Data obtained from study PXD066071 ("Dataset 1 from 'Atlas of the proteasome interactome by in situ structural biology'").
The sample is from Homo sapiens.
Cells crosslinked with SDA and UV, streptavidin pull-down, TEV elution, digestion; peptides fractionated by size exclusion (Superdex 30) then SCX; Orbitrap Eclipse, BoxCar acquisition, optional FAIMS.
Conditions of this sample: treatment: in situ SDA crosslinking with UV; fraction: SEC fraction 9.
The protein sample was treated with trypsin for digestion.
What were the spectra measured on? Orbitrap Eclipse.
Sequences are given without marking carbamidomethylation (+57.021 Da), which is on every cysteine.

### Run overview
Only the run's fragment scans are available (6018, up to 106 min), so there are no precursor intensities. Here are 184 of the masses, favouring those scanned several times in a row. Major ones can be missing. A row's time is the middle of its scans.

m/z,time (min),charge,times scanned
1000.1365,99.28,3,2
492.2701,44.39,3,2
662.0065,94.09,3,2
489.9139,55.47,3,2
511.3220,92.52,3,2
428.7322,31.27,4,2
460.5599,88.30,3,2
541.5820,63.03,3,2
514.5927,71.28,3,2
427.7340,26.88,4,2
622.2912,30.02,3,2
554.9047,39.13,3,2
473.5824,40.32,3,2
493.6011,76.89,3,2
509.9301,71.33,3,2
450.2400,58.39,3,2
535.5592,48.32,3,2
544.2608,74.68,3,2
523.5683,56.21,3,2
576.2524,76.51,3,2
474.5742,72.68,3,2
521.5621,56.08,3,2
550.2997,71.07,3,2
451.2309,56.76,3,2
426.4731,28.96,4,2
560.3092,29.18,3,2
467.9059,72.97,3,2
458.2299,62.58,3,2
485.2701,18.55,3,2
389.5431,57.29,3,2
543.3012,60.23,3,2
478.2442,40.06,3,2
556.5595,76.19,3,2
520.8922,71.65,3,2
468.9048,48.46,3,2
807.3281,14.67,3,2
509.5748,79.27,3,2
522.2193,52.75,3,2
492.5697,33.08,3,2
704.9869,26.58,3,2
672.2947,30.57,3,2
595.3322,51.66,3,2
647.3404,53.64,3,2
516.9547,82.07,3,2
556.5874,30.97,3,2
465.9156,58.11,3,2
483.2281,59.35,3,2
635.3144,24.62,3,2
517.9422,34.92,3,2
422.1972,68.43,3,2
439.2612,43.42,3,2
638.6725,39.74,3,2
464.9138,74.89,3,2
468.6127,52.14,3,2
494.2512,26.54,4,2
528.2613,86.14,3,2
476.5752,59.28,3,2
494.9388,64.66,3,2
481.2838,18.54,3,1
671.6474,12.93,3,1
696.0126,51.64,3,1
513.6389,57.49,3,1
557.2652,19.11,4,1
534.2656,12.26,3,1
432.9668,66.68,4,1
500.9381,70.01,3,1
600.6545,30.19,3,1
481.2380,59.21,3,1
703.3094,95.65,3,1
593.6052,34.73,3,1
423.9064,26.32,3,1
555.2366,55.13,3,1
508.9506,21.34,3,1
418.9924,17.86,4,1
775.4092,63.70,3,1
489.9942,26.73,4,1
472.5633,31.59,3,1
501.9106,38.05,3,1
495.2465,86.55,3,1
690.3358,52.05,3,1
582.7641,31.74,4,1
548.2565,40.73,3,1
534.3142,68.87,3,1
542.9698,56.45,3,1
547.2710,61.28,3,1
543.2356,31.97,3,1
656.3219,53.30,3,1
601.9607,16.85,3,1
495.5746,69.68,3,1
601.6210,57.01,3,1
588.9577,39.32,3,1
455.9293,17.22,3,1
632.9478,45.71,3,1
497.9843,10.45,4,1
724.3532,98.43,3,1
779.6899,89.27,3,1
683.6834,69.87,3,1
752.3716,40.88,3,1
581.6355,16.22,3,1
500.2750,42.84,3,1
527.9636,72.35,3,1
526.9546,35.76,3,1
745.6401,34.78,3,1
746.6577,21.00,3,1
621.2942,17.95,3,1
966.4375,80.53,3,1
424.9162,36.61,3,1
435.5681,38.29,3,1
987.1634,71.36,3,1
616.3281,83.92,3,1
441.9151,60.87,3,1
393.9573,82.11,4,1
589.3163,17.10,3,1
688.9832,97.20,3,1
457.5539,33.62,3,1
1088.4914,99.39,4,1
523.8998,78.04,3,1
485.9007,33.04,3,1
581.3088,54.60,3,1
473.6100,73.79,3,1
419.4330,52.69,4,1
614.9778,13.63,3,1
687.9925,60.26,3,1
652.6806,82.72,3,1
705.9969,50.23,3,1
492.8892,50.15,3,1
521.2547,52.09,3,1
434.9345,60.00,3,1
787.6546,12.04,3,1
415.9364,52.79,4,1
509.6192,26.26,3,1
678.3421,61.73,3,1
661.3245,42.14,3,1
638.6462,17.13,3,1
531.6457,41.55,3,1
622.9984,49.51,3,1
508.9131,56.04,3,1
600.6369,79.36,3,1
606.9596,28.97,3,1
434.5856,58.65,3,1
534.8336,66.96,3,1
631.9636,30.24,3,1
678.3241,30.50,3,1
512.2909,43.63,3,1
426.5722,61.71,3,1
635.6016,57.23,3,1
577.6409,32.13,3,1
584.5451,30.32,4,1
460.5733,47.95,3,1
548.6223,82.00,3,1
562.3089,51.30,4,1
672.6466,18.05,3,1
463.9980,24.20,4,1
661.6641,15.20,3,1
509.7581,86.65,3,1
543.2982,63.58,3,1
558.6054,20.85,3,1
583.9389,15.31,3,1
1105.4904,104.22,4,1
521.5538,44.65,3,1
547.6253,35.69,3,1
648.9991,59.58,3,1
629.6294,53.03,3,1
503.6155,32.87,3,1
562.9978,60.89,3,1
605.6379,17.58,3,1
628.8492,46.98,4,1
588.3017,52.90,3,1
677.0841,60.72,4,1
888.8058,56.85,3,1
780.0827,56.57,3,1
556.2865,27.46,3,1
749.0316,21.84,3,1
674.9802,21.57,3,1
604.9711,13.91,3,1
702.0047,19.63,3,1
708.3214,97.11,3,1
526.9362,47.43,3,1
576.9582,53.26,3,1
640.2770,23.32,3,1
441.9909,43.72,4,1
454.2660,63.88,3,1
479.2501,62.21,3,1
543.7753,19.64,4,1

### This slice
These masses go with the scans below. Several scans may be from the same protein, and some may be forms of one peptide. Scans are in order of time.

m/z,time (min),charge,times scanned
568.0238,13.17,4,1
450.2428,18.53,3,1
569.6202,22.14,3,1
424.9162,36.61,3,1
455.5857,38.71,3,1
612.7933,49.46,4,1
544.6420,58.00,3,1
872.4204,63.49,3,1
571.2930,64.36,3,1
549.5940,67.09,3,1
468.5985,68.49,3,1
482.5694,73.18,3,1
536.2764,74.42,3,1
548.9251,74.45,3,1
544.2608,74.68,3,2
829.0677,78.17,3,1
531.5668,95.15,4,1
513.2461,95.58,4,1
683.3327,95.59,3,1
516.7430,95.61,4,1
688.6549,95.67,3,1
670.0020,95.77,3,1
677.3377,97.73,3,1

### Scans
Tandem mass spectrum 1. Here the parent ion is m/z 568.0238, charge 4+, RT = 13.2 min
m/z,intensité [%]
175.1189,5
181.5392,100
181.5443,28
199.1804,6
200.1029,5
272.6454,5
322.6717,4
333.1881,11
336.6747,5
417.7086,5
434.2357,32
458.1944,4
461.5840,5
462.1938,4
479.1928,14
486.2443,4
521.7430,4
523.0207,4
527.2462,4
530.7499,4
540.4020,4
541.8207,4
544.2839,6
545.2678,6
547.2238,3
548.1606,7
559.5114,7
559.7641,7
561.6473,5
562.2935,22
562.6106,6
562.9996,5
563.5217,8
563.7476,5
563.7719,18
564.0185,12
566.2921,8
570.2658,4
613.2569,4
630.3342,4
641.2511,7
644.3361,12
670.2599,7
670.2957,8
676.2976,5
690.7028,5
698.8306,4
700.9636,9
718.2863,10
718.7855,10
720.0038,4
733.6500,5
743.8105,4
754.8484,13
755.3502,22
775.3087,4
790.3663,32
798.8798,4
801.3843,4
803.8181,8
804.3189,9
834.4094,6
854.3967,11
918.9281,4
Potential peptides:
  LLCHSGSTSGSHNLGAQQTSAR | high
From: Dual E2 ubiquitin-conjugating enzyme/E3 ubiquitin-protein ligase BIRC6 (BIRC6, Q9NR09)
Peak annotations: 175.12: y1, 199.18: a2, 272.65: y5-18(2+), 333.19: y3, 336.67: y6-18(2+), 434.24: y4, 527.25: b16(3+), 544.28: y5-18, 545.27: y5-17, 562.29: y5, 563.52: prec-18(4+), 563.77: prec-17(4+), 564.02: prec-17(4+) iso1, 698.83: y14-17(2+), 754.85: b15(2+), 755.35: b7, 790.37: b16(2+), 801.38: y16(2+), 854.40: b17(2+)

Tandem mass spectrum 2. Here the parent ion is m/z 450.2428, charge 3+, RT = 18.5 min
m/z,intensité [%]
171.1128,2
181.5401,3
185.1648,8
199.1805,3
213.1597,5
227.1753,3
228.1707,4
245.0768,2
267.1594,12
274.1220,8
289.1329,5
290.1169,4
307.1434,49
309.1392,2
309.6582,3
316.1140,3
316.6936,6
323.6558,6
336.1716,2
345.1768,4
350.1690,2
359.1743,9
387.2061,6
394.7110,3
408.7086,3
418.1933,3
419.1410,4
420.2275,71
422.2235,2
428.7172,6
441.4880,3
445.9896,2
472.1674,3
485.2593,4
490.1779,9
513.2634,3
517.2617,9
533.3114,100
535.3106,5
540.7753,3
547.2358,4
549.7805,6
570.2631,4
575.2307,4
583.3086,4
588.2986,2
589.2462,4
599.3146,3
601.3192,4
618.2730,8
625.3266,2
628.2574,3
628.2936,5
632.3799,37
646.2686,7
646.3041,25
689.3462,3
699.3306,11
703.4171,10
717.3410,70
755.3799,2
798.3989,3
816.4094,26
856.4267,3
Potential peptides:
  VKSSDEAVILCK | very high
From: 26S proteasome non-ATPase regulatory subunit 13 (PSMD13, Q9UNM6)
Peak annotations: 171.11: internal-AV, 185.16: internal-VI-28, 199.18: internal-IL-28, 213.16: internal-VI, 227.18: internal-IL, 228.17: b2, 245.08: internal-DE, 267.16: y4(2+), 274.12: internal-LC, 289.13: y2-18, 290.12: y2-17, 307.14: y2, 316.11: internal-DEA, 316.69: y5(2+), 323.66: b6(2+), 350.17: b7-18(2+), 359.17: b7(2+), 387.21: internal-ILC, 408.71: b8(2+), 418.19: internal-KSSD, 419.14: internal-SSDE, 420.23: y3, 517.26: b5, 533.31: y4, 625.33: y11(2+), 628.29: b6-18, 632.38: y5, 646.30: b6, 689.35: a7, 699.33: b7-18, 703.42: y6, 717.34: b7, 798.40: b8-18, 816.41: b8

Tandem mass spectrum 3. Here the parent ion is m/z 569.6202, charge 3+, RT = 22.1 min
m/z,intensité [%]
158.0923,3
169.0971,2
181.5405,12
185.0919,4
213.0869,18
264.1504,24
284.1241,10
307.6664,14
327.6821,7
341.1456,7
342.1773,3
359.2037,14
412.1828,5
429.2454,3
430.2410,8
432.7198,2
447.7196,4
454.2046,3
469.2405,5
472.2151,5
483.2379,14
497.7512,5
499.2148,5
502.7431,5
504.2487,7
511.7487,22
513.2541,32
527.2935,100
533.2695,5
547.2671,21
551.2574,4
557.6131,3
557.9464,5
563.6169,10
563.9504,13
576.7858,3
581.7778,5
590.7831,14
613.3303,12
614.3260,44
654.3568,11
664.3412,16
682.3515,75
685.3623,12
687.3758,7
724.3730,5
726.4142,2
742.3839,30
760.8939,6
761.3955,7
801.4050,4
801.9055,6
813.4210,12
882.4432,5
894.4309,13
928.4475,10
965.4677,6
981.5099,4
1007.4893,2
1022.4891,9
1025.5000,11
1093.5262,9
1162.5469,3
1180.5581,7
Potential peptides:
  EARDPLPDAGASPAPSR | very high
From: Protein phosphatase 1D (PPM1D, O15297)
Peak annotations: 158.09: y1-17, 169.10: internal-PA, 185.09: internal-SP, 213.09: internal-DP, 264.15: y5(2+), 284.12: internal-PDA, 307.67: y6(2+), 341.15: internal-PDAG, 342.18: y3-17, 359.20: y3, 412.18: internal-PDAGA, 430.24: y4, 447.72: b8(2+), 454.20: b4-18, 472.22: b4, 483.24: b9(2+), 499.21: internal-PDAGAS, 502.74: b10-18(2+), 504.25: y11-18(2+), 511.75: b10(2+), 513.25: y11(2+), 527.29: y5, 547.27: b11(2+), 551.26: b5-18, 563.62: prec-18(3+), 563.95: prec-17(3+), 581.78: b12-18(2+), 590.78: b12(2+), 614.33: y6, 654.36: a6, 664.34: b6-18, 682.35: b6, 685.36: y7, 724.37: y8-18, 742.38: y8, 761.40: b7-18, 813.42: y9, 894.43: b8, 928.45: y10, 965.47: b9, 1007.49: y11-18, 1022.49: b10, 1025.50: y11, 1093.53: b11, 1162.55: b12-18, 1180.56: b12

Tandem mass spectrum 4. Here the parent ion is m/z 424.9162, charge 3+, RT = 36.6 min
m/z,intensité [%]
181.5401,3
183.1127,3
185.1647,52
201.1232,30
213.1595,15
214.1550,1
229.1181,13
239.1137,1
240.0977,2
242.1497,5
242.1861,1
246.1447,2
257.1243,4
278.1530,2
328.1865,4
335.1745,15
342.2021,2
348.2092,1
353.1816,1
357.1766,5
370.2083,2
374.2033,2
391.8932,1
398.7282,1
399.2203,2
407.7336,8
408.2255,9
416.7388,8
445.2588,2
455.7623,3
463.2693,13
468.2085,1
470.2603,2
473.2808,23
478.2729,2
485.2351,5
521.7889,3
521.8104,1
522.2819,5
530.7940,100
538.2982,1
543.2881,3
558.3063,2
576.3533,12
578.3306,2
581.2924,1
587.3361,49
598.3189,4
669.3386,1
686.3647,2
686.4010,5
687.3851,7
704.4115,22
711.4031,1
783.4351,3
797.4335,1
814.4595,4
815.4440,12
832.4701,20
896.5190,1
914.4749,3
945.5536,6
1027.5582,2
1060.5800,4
Potential peptides:
  VLDLQQIKGMK | very high
From: 26S proteasome non-ATPase regulatory subunit 13 (PSMD13, Q9UNM6)
Peak annotations: 185.16: a2, 201.12: internal-LD-28, 213.16: b2, 214.16: internal-LQ-28, 229.12: internal-LD, 242.15: internal-LQ, 242.19: internal-IK, 257.12: internal-QQ, 278.15: y2, 328.19: b3, 335.17: y3, 342.20: internal-LDL, 357.18: internal-DLQ, 370.21: internal-LQQ, 391.89: y10(3+), 408.23: y7-17(2+), 416.74: y7(2+), 445.26: y4-18, 463.27: y4, 470.26: internal-LDLQ, 473.28: y8(2+), 485.24: internal-DLQQ, 521.79: y9-18(2+), 522.28: y9-17(2+), 530.79: y9(2+), 576.35: y5, 578.33: y10-18(2+), 587.34: y10(2+), 687.39: y6-17, 704.41: y6, 815.44: y7-17, 832.47: y7, 945.55: y8, 1060.58: y9

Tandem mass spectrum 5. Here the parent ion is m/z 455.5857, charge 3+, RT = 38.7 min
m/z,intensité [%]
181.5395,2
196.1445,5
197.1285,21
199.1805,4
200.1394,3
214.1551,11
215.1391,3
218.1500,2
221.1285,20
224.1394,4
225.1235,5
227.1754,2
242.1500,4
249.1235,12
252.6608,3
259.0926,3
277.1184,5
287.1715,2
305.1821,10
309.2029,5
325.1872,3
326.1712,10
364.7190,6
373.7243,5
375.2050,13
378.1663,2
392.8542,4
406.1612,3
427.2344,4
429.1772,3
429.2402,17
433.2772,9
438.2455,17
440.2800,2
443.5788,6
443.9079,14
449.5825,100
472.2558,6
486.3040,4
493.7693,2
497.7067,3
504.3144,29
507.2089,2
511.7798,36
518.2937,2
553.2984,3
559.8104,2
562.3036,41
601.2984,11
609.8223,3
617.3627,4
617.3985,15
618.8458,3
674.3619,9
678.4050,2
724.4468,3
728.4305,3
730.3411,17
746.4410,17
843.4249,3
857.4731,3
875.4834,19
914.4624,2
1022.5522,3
Potential peptides:
  QLTFEEIAKSAK | very high
From: 26S proteasome non-ATPase regulatory subunit 13 (PSMD13, Q9UNM6)
Peak annotations: 197.13: internal-LT-18, 200.14: y2-18, 214.16: a2, 215.14: internal-LT, 218.15: y2, 221.13: internal-TF-28, 224.14: b2-18, 225.12: b2-17, 242.15: b2, 249.12: internal-TF, 252.66: y5(2+), 259.09: internal-EE, 277.12: internal-FE, 287.17: y3-18, 305.18: y3, 309.20: y6(2+), 325.19: b3-18, 326.17: b3-17, 364.72: y7-18(2+), 373.72: y7(2+), 375.21: y10(3+), 378.17: internal-TFE, 406.16: internal-FEE, 429.24: y8-18(2+), 433.28: y4, 438.25: y8(2+), 449.58: prec-18(3+), 472.26: b4-18, 486.30: y5-18, 504.31: y5, 507.21: internal-TFEE, 511.78: y9(2+), 553.30: y10-18(2+), 562.30: y10(2+), 601.30: b5-18, 609.82: b11(2+), 617.40: y6, 618.85: y11(2+), 728.43: y7-18, 730.34: b6-18, 746.44: y7, 843.42: b7-18, 857.47: y8-18, 875.48: y8, 914.46: b8-18, 1022.55: y9

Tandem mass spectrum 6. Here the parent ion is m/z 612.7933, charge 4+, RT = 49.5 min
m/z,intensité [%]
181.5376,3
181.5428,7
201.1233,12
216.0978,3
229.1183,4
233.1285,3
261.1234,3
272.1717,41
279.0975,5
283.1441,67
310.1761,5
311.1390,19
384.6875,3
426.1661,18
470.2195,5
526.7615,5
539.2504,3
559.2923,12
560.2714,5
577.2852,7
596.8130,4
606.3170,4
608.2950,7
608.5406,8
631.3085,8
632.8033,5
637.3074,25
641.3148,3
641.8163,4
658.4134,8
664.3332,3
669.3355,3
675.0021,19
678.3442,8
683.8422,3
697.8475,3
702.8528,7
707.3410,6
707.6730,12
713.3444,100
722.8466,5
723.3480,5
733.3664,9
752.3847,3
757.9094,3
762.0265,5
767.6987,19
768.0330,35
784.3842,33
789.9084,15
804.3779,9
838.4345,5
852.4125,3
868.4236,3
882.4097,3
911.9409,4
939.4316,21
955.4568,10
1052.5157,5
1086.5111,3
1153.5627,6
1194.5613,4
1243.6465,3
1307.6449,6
Potential peptides:
  FYDLSSKYYQTIGNHASYYK | very high
From: 26S proteasome non-ATPase regulatory subunit 13 (PSMD13, Q9UNM6)
Peak annotations: 201.12: internal-LS, 229.12: internal-DL, 279.10: internal-YD, 283.14: a2, 310.18: y2, 311.14: b2, 384.69: y6(2+), 426.17: b3, 470.22: y8(2+), 526.76: y9(2+), 539.25: b4, 560.27: y4, 577.29: y10(2+), 608.30: y15(3+), 608.54: prec-17(4+), 631.31: y5, 632.80: y11-17(2+), 637.31: y16(3+), 641.31: y11(2+), 641.82: y11(2+) iso1, 675.00: y17(3+), 713.34: y18(3+), 722.85: y12(2+), 723.35: y12(2+) iso1, 767.70: y19(3+), 768.03: y19(3+) iso1, 804.38: y13(2+), 868.42: y14(2+), 882.41: y7, 911.94: y15(2+), 939.43: y8, 955.46: y16(2+), 1052.52: y9, 1153.56: y10

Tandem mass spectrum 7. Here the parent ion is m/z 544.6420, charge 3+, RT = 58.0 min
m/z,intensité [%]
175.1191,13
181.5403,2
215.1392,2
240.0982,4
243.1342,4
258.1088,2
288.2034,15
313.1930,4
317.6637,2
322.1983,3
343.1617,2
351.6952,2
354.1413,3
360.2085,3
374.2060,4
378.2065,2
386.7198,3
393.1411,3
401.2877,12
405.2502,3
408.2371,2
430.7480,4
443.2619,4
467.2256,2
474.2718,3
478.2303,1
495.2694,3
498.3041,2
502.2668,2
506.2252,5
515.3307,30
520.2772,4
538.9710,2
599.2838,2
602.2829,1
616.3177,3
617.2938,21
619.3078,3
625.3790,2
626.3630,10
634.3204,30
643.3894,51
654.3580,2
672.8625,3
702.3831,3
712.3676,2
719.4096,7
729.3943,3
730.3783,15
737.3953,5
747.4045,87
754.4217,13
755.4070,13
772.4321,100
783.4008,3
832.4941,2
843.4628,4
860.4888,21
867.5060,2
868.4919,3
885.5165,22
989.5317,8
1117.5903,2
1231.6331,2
Potential peptides:
  LLELQTFGTNNLLR | high
From: LETM1 domain-containing protein LETM2, mitochondrial (LETM2, Q2VYF4)
Peak annotations: 175.12: y1, 288.20: y2, 401.29: y3, 498.30: y4-17, 515.33: y4, 538.97: prec-17(3+), 1117.59: b10, 1231.63: b11

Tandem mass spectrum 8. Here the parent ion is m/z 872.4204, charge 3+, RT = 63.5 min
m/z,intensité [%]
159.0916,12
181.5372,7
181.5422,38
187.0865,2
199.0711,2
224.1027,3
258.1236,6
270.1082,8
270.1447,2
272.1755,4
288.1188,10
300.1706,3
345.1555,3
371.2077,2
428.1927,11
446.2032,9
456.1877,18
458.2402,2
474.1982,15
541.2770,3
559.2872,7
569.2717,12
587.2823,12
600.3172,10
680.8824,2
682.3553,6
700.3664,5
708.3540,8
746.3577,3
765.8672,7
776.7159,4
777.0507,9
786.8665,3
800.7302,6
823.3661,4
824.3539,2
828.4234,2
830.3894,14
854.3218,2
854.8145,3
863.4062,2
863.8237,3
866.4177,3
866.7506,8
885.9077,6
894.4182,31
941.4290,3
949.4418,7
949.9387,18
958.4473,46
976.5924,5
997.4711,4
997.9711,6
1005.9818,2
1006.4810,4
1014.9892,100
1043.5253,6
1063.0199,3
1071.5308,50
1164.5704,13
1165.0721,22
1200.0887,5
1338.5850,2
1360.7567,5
Potential peptides:
  ESAWILQQEDTDRPSISSNRPW | very high
From: Poly(A) RNA polymerase, mitochondrial (MTPAP, Q9NVV4)
Peak annotations: 159.09: imm W, 187.09: y1-18, 199.07: b2-18, 258.12: internal-AW, 270.11: b3-18, 272.18: internal-WI-28, 288.12: b3, 300.17: internal-WI, 345.16: internal-SAW, 371.21: internal-AWI, 446.20: a4, 456.19: b4-18, 458.24: internal-SAWI, 474.20: b4, 559.29: a5, 569.27: b5-18, 587.28: b5, 600.32: y10(2+), 682.36: b6-18, 700.37: b6, 708.35: y12(2+), 746.36: y6, 765.87: y13(2+), 776.72: y19(3+), 777.05: y19(3+) iso1, 786.87: b13(2+), 828.42: b7, 830.39: y14(2+), 866.42: prec-18(3+), 866.75: prec-17(3+), 885.91: y15-17(2+), 894.42: y15(2+), 949.44: y16-18(2+), 949.94: y16-17(2+), 958.45: y16(2+), 1005.98: y17-18(2+), 1006.48: y17-17(2+), 1014.99: y17(2+), 1043.53: y9, 1063.02: y18-17(2+), 1071.53: y18(2+), 1164.57: y19(2+), 1165.07: y19(2+) iso1, 1200.09: y20(2+)

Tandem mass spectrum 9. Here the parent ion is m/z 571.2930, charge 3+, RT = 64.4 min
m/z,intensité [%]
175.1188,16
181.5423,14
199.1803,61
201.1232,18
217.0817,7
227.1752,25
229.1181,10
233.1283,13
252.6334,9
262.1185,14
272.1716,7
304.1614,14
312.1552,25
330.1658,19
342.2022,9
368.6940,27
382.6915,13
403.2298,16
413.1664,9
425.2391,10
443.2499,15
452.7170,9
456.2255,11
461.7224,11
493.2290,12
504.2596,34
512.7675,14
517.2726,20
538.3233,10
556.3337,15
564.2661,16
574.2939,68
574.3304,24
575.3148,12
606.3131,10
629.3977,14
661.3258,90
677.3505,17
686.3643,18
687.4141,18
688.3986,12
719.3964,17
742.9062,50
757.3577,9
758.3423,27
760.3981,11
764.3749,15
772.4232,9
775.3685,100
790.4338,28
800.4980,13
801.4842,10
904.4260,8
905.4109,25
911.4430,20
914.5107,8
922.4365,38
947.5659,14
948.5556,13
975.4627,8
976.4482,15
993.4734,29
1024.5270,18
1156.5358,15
Potential peptides:
  LIDTLYAFNSGNVER | very high
From: 26S proteasome non-ATPase regulatory subunit 13 (PSMD13, Q9UNM6)
Peak annotations: 175.12: y1, 199.18: a2, 201.12: internal-ID-28, 217.08: internal-DT, 227.18: b2, 229.12: internal-ID, 262.12: internal-FN, 304.16: y2, 312.16: internal-IDT-18, 330.17: internal-IDT, 342.20: b3, 403.23: y3, 425.24: b4-18, 443.25: b4, 452.72: y8-18(2+), 461.72: y8(2+), 493.23: internal-DTLY, 517.27: y4, 538.32: b5-18, 556.33: b5, 574.29: y5, 661.33: y6, 719.40: b6, 757.36: y7-18, 758.34: y7-17, 772.42: b7-18, 775.37: y7, 790.43: b7, 904.43: y8-18, 905.41: y8-17, 922.44: y8, 975.46: y9-18, 976.45: y9-17, 993.47: y9, 1156.54: y10

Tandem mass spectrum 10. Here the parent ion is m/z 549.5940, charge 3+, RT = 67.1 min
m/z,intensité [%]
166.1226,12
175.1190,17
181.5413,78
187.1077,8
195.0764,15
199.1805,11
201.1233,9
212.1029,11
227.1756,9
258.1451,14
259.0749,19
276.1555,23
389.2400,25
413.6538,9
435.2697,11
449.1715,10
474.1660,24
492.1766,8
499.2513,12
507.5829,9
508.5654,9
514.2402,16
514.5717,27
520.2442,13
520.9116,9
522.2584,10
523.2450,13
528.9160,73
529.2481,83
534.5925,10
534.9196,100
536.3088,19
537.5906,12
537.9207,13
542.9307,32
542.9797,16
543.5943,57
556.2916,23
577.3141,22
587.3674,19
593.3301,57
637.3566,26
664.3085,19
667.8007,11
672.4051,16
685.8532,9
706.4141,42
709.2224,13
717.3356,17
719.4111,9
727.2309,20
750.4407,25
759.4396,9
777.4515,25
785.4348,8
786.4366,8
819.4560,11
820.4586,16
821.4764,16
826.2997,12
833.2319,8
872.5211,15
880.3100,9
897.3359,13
Potential peptides:
  QM[Oxidation]TDPNVALTFLEK plus an aluminium ion in place of three protons (+23.958 Da), site not determined | high
From: 26S proteasome non-ATPase regulatory subunit 13 (PSMD13, Q9UNM6)
Peak annotations: 212.10: b2-64, 258.15: y2-18, 259.07: b2-17, 276.16: y2, 389.24: y3, 536.31: y4, 543.59: prec-18(3+), 637.36: y5, 709.22: b6-18, 727.23: b6, 750.44: y6, 821.48: y7, 826.30: b7, 880.31: b8-17, 897.34: b8

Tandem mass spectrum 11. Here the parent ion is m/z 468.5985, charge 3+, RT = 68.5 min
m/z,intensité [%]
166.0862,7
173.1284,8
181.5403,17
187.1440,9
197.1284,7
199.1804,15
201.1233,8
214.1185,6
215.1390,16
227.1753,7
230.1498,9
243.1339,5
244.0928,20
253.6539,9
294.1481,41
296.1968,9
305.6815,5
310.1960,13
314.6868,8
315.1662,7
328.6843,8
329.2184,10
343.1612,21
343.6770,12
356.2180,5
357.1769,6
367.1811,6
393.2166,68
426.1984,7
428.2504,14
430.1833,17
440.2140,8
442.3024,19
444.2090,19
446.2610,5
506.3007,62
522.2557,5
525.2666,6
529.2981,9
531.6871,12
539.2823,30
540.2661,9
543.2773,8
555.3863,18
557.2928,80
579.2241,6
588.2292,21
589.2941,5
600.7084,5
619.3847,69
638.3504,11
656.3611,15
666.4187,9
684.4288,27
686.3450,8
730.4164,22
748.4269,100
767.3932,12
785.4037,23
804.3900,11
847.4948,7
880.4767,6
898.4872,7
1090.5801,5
Potential peptides:
  ITVNEVELLVM[Oxidation]K | very high
From: 26S proteasome non-ATPase regulatory subunit 13 (PSMD13, Q9UNM6)
Peak annotations: 173.13: internal-TV-28, 187.14: a2, 197.13: b2-18, 199.18: internal-LL-28, 201.12: internal-TV, 214.12: internal-VN, 215.14: b2, 227.18: internal-LL, 230.15: y2-64, 243.13: internal-EL, 244.09: internal-NE, 253.65: y4(2+), 294.15: y2, 296.20: b3-18, 310.20: y5(2+), 315.17: internal-TVN, 329.22: y3-64, 343.16: internal-VNE, 356.22: internal-ELL, 393.22: y3, 428.25: b4, 442.30: y4-64, 444.21: internal-TVNE, 506.30: y4, 529.30: a5, 539.28: b5-18, 540.27: b5-17, 555.39: y5-64, 557.29: b5, 619.38: y5, 638.35: b6-18, 656.36: b6, 684.43: y6-64, 730.42: y6-18, 748.43: y6, 767.39: b7-18, 785.40: b7, 847.49: y7, 880.48: b8-18, 898.49: b8, 1090.58: y9

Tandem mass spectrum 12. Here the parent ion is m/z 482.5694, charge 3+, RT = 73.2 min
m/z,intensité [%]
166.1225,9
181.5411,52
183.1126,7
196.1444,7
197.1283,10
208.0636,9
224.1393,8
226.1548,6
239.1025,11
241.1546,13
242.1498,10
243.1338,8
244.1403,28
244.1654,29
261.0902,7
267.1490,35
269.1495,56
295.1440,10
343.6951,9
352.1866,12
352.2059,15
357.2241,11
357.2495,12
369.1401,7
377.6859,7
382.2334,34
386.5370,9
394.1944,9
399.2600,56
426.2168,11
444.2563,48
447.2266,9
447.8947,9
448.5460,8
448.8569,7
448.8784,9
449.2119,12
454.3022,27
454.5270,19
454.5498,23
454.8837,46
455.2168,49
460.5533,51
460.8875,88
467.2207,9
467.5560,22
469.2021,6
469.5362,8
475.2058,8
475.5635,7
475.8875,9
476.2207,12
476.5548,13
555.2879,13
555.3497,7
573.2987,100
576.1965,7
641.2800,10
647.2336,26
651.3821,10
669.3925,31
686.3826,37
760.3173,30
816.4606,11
Potential peptides: not identified

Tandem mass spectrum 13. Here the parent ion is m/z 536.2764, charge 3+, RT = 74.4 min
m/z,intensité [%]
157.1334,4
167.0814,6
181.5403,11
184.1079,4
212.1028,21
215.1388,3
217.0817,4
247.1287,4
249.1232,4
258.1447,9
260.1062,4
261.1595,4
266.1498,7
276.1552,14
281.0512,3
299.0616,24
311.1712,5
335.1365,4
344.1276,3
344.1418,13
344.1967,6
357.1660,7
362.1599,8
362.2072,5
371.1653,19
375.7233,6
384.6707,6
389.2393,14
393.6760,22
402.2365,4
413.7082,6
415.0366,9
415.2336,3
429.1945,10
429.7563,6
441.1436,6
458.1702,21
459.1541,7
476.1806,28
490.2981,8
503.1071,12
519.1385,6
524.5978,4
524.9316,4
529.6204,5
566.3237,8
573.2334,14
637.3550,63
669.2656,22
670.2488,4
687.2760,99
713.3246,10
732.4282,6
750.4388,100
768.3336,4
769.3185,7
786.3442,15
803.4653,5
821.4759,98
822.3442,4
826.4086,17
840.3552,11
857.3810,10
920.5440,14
Compared with scan 10, the neutral mass is about 39.95 Da lighter. Recurring here: scan 10's y2, y3, y5, y6 and y7. Shifted by that mass: that scan's b6 to 687.28, b7 to 786.34, b8 to 857.38.
Potential peptides:
  QMTDPNVALTFLEK | very high
From: 26S proteasome non-ATPase regulatory subunit 13 (PSMD13, Q9UNM6)
Peak annotations: 184.11: internal-PN-28, 212.10: internal-PN, 215.14: internal-LT, 217.08: internal-TD, 249.12: internal-TF, 258.14: y2-18, 260.11: b2, 261.16: internal-FL, 276.16: y2, 311.17: internal-PNV, 344.13: b3-17, 344.20: internal-LTF-18, 362.21: internal-LTF, 375.72: y6(2+), 389.24: y3, 402.24: y7-18(2+), 458.17: b4-18, 459.15: b4-17, 476.18: b4, 566.32: y10(2+), 573.23: b5, 637.36: y5, 669.27: b6-18, 670.25: b6-17, 687.28: b6, 732.43: y6-18, 750.44: y6, 768.33: b7-18, 769.32: b7-17, 786.34: b7, 803.47: y7-18, 821.48: y7, 840.36: b8-17, 857.38: b8, 920.54: y8

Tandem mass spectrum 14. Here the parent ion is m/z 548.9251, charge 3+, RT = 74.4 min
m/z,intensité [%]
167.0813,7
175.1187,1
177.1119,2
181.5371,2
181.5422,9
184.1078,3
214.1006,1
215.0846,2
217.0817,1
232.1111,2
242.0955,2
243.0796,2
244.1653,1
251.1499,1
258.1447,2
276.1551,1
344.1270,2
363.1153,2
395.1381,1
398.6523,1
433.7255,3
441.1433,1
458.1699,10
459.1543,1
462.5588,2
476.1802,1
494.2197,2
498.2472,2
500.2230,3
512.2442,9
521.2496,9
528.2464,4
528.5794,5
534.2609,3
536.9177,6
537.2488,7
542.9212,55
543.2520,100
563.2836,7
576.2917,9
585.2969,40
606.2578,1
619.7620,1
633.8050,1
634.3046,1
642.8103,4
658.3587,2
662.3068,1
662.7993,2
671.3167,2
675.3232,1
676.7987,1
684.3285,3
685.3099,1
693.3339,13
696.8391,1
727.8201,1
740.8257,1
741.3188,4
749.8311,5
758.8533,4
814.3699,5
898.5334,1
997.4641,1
Potential peptides: none found

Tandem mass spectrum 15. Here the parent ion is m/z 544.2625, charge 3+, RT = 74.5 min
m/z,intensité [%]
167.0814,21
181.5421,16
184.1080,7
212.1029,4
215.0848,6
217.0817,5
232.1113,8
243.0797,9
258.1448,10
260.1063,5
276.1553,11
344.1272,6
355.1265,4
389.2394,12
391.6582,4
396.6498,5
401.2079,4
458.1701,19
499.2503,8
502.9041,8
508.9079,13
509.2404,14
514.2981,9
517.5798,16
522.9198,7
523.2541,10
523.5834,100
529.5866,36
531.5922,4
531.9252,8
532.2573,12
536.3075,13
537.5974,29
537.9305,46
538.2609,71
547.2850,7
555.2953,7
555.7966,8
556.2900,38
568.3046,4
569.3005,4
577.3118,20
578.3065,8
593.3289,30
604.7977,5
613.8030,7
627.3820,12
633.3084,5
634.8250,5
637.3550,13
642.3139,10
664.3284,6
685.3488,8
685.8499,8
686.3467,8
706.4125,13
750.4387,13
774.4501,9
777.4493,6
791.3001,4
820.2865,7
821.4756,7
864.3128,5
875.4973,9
Against scan 10, the neutral mass is about 15.99 Da lighter. Recurring here: scan 10's y2, y3, y4, y5, y6 and y7.
Potential peptides:
  QMTDPNVALTFLEK with an aluminium ion in place of three protons (+23.958 Da); the site is not settled | high
From: 26S proteasome non-ATPase regulatory subunit 13 (PSMD13, Q9UNM6)
Peak annotations: 232.11: a2, 243.08: b2-17, 258.14: y2-18, 260.11: b2, 276.16: y2, 344.13: b3-17, 389.24: y3, 536.31: y4, 538.26: prec-18(3+), 637.36: y5, 686.35: y12(2+), 750.44: y6, 821.48: y7, 864.31: b8-17

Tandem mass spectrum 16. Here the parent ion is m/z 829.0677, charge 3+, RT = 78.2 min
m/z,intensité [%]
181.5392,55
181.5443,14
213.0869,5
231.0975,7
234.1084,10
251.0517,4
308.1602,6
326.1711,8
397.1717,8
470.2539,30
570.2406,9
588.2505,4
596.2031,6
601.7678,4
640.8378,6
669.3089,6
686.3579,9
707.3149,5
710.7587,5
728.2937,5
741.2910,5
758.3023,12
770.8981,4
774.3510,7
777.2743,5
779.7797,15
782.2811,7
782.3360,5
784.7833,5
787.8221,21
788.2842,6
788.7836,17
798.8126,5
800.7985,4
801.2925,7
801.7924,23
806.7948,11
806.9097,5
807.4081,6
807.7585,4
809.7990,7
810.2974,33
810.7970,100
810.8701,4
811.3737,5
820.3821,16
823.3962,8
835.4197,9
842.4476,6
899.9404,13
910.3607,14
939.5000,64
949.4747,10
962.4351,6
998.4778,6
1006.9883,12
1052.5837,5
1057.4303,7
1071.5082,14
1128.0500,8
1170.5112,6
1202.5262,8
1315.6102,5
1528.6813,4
Potential peptides:
  ETIEDVEEM[Oxidation]LNNLPGVTSVHSR | very high
From: 26S proteasome non-ATPase regulatory subunit 13 (PSMD13, Q9UNM6)
Peak annotations: 213.09: b2-18, 231.10: b2, 326.17: b3-18, 470.25: y9(2+), 570.24: b5-18, 588.25: b5, 640.84: y12(2+), 669.31: b6-18, 686.36: y6, 770.90: y14(2+), 823.40: prec-17(3+), 835.42: y15(2+), 842.45: y8, 899.94: y16(2+), 939.50: y9, 949.47: y17(2+), 998.48: y18-17(2+), 1006.99: y18(2+), 1052.58: y10, 1071.51: y19(2+), 1128.05: y20(2+), 1528.68: b13-18
Another precursor seems to contribute: DRTSGNVEDDLIIFPDDCEFK, 3+, precursor 829.04. Ions: 910.36: y7, 1057.43: y8, 1170.51: y9, 1202.53: b11, 1315.61: b12

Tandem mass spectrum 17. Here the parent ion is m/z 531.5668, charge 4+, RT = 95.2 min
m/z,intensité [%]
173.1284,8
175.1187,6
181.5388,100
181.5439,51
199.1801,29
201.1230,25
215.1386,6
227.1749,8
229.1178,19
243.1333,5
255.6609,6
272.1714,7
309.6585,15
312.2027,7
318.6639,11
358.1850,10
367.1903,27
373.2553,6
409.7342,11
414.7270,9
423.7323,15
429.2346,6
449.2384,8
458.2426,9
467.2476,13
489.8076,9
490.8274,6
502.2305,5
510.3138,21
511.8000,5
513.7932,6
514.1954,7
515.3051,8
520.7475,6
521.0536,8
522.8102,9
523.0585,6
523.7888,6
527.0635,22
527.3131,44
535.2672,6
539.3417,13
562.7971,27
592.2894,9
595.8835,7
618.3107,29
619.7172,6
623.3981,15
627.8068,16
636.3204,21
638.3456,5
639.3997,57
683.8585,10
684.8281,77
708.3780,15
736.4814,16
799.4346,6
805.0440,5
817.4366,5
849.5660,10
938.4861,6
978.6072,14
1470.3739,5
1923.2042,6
Potential peptides:
  EHRVNPLSLVEIILHVVR | very high
From: 26S proteasome non-ATPase regulatory subunit 13 (PSMD13, Q9UNM6)
Peak annotations: 173.13: internal-LS-28, 175.12: y1, 199.18: internal-II-28, 201.12: internal-LS, 215.14: internal-EI-28, 227.17: internal-II, 229.12: internal-VE, 243.13: internal-EI, 255.66: y4(2+), 309.66: b5-18(2+), 312.20: y5(2+), 318.66: b5(2+), 358.19: b6-18(2+), 367.19: b6(2+), 373.26: y3, 414.73: b7-18(2+), 423.73: b7(2+), 429.23: internal-SLVE, 458.24: b8-18(2+), 467.25: b8(2+), 489.81: y8(2+), 510.31: y4, 523.79: b9(2+), 527.06: prec-18(4+), 527.31: prec-17(4+), 539.34: y9(2+), 595.88: y10(2+), 618.31: b5-18, 619.72: y16(3+), 623.40: y5, 636.32: b5, 639.40: y11(2+), 736.48: y6, 849.57: y7, 978.61: y8

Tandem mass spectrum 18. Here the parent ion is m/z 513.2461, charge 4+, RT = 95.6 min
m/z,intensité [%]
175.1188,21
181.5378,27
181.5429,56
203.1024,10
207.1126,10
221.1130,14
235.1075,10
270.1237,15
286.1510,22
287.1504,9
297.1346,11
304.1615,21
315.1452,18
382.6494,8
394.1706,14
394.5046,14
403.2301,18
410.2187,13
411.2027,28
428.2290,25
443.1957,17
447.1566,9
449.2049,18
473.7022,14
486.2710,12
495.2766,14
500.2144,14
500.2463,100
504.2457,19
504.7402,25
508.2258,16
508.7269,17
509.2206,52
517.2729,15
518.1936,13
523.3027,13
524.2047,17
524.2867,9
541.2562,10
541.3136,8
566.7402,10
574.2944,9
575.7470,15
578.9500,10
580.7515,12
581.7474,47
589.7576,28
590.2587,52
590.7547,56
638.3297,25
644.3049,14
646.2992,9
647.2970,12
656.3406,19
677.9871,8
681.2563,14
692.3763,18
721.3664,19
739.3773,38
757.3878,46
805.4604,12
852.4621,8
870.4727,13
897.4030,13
Potential peptides: unassigned

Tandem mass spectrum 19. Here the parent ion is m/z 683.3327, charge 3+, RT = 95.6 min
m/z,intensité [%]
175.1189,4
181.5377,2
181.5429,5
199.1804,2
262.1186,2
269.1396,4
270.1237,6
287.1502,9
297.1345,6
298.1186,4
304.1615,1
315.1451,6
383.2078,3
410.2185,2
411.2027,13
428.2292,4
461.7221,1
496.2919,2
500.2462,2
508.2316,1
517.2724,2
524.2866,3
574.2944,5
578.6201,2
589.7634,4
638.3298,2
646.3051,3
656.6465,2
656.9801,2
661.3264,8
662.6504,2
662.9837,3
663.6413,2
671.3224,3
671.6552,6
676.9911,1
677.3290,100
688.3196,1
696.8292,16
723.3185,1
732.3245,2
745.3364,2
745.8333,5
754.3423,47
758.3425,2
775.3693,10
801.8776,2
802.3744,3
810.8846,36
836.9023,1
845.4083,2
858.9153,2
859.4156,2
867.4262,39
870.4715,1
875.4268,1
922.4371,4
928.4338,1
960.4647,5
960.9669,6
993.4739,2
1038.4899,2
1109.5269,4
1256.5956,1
Potential peptides: no confident match

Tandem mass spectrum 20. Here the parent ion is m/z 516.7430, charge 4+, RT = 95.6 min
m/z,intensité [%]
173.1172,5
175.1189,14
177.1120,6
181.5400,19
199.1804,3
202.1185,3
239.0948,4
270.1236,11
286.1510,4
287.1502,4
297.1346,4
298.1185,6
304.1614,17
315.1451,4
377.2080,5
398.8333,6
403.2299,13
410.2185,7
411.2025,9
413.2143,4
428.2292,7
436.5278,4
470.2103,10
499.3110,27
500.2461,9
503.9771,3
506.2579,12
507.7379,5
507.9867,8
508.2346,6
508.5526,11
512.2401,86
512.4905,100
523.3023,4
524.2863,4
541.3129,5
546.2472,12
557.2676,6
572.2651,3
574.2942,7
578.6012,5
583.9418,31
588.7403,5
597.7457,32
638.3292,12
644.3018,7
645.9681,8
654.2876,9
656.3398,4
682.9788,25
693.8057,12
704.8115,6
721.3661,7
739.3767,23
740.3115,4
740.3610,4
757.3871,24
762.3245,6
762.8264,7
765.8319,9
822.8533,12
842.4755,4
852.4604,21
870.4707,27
Potential peptides: not identified

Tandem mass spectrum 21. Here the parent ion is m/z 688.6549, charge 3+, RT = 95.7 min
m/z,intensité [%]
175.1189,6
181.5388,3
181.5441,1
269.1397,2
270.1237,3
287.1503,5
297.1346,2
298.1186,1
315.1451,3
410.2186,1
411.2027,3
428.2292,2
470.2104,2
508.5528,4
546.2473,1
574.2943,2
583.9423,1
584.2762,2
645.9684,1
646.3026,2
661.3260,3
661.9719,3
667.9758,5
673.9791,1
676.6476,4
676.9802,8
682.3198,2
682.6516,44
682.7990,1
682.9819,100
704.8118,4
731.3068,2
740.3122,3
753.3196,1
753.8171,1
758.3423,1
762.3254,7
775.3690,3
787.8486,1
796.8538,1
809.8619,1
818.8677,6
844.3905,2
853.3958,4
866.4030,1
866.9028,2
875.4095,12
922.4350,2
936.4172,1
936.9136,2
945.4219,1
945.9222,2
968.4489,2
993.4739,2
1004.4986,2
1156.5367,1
Compared with scan 9, the neutral mass is about 352.09 Da heavier. Recurring here: that scan's y1, y5, y6, y7, y8, y9 and y10.
Potential peptides:
  QWLIDTLYAFNSGNVER plus a calcium ion in place of two protons (+37.947 Da), site not determined | high
From: 26S proteasome non-ATPase regulatory subunit 13 (PSMD13, Q9UNM6)
Peak annotations: 175.12: y1, 287.15: a2, 297.13: b2-18, 298.12: b2-17, 315.15: b2, 410.22: b3-18, 411.20: b3-17, 428.23: b3, 546.25: y14(3+), 574.29: y5, 583.94: y15(3+), 584.28: y15(3+) iso1, 645.97: y16(3+), 646.30: y16(3+) iso1, 661.33: y6, 682.65: prec-18(3+), 682.98: prec-17(3+), 753.32: y13-18(2+), 753.82: y13-17(2+), 758.34: y7-17, 762.33: y13(2+), 775.37: y7, 809.86: y14-18(2+), 818.87: y14(2+), 866.40: y15-18(2+), 866.90: y15-17(2+), 875.41: y15(2+), 922.44: y8, 968.45: y16(2+), 993.47: y9, 1156.54: y10

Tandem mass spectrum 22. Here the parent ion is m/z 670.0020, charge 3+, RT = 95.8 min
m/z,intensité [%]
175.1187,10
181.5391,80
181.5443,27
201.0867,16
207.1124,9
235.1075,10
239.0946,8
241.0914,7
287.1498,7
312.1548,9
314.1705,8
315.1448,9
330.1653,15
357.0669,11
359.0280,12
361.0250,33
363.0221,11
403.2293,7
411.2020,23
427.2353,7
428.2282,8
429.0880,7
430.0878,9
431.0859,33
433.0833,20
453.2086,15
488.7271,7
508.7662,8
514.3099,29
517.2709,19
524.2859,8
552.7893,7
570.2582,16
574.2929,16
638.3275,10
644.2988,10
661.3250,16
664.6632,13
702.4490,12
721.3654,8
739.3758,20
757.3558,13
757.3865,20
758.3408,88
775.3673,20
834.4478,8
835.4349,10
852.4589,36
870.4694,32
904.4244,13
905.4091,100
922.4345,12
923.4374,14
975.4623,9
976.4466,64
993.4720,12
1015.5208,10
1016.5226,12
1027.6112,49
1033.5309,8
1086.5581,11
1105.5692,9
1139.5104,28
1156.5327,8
Potential peptides: unidentified

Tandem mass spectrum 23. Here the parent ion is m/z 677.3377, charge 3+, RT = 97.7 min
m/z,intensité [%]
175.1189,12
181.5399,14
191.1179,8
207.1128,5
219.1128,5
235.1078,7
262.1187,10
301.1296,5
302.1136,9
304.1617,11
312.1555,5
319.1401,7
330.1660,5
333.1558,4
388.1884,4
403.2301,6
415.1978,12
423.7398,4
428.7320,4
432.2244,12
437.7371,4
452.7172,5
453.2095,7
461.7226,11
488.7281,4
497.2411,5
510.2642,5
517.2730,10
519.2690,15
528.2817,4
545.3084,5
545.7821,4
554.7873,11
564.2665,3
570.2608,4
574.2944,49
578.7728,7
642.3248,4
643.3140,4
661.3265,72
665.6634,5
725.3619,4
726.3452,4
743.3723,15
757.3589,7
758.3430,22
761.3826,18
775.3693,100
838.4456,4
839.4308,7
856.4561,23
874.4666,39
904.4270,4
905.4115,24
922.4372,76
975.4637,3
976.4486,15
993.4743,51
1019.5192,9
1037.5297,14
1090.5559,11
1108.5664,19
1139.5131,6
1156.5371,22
Against scan 21, the neutral mass is about 33.95 Da lighter. The peaks in common include scan 21's y1, y5, y6, y7, y8, y9 and y10.
Potential peptides:
  QW[Trp->Kynurenin]LIDTLYAFNSGNVER | high
From: 26S proteasome non-ATPase regulatory subunit 13 (PSMD13, Q9UNM6)
Peak annotations: 175.12: y1, 191.12: internal-AF-28, 207.11: internal-YA-28, 219.11: internal-AF, 235.11: internal-YA, 262.12: internal-FN, 301.13: b2-18, 302.11: b2-17, 304.16: y2, 312.16: internal-IDT-18, 319.14: b2, 330.17: internal-IDT, 333.16: internal-AFN, 388.19: y7(2+), 403.23: y3, 415.20: b3-17, 432.22: b3, 452.72: y8-18(2+), 453.21: y8-17(2+), 461.72: y8(2+), 488.73: y9-17(2+), 497.24: y9(2+), 517.27: y4, 528.28: b4-17, 545.31: b4, 570.26: y10-17(2+), 574.29: y5, 578.77: y10(2+), 642.32: b5-18, 643.31: b5-17, 661.33: y6, 743.37: b6-18, 757.36: y7-18, 758.34: y7-17, 761.38: b6, 775.37: y7, 856.46: b7-18, 874.47: b7, 904.43: y8-18, 905.41: y8-17, 922.44: y8, 975.46: y9-18, 976.45: y9-17, 993.47: y9, 1019.52: b8-18, 1037.53: b8, 1090.56: b9-18, 1108.57: b9, 1139.51: y10-17, 1156.54: y10

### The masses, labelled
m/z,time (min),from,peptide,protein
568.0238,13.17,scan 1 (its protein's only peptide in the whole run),LLCHSGSTSGSHNLGAQQTSAR,BIRC6 (rests on one peptide)
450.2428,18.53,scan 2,VKSSDEAVILCK,PSMD13
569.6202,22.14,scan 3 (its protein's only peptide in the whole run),EARDPLPDAGASPAPSR,PPM1D (rests on one peptide)
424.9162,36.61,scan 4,VLDLQQIKGMK,PSMD13
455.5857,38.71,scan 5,QLTFEEIAKSAK,PSMD13
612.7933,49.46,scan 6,FYDLSSKYYQTIGNHASYYK,PSMD13
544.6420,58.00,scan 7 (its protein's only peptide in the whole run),LLELQTFGTNNLLR,LETM2 (rests on one peptide)
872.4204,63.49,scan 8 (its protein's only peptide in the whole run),ESAWILQQEDTDRPSISSNRPW,MTPAP (rests on one peptide)
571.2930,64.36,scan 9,LIDTLYAFNSGNVER,PSMD13
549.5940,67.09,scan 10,"QM[Oxidation]TDPNVALTFLEK, carrying an aluminium ion in place of three protons (+23.958 Da) at an undetermined site",PSMD13
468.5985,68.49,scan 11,ITVNEVELLVM[Oxidation]K,PSMD13
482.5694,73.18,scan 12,unassigned,-
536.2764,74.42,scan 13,QMTDPNVALTFLEK,PSMD13
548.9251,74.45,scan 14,unassigned,-
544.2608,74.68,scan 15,"QMTDPNVALTFLEK, carrying an aluminium ion in place of three protons (+23.958 Da) at an undetermined site",PSMD13
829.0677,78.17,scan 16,ETIEDVEEM[Oxidation]LNNLPGVTSVHSR,PSMD13
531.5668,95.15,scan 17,EHRVNPLSLVEIILHVVR,PSMD13
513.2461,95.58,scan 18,unassigned,-
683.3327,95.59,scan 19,unassigned,-
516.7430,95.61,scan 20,unassigned,-
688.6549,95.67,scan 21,"QWLIDTLYAFNSGNVER, carrying a calcium ion in place of two protons (+37.947 Da) at an undetermined site",PSMD13
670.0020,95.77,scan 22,unassigned,-
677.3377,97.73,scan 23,QW[Trp->Kynurenin]LIDTLYAFNSGNVER,PSMD13

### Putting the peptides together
- Scans 2, 4, 5, 6, 9, 10, 11, 13, 15, 16, 17, 21 and 23: 10 peptides of 26S proteasome non-ATPase regulatory subunit 13 (PSMD13, Q9UNM6). These scans cover residues 68-99, 104-115, 133-174, 231-247, 290-313 and 340-350 of its 376 residues.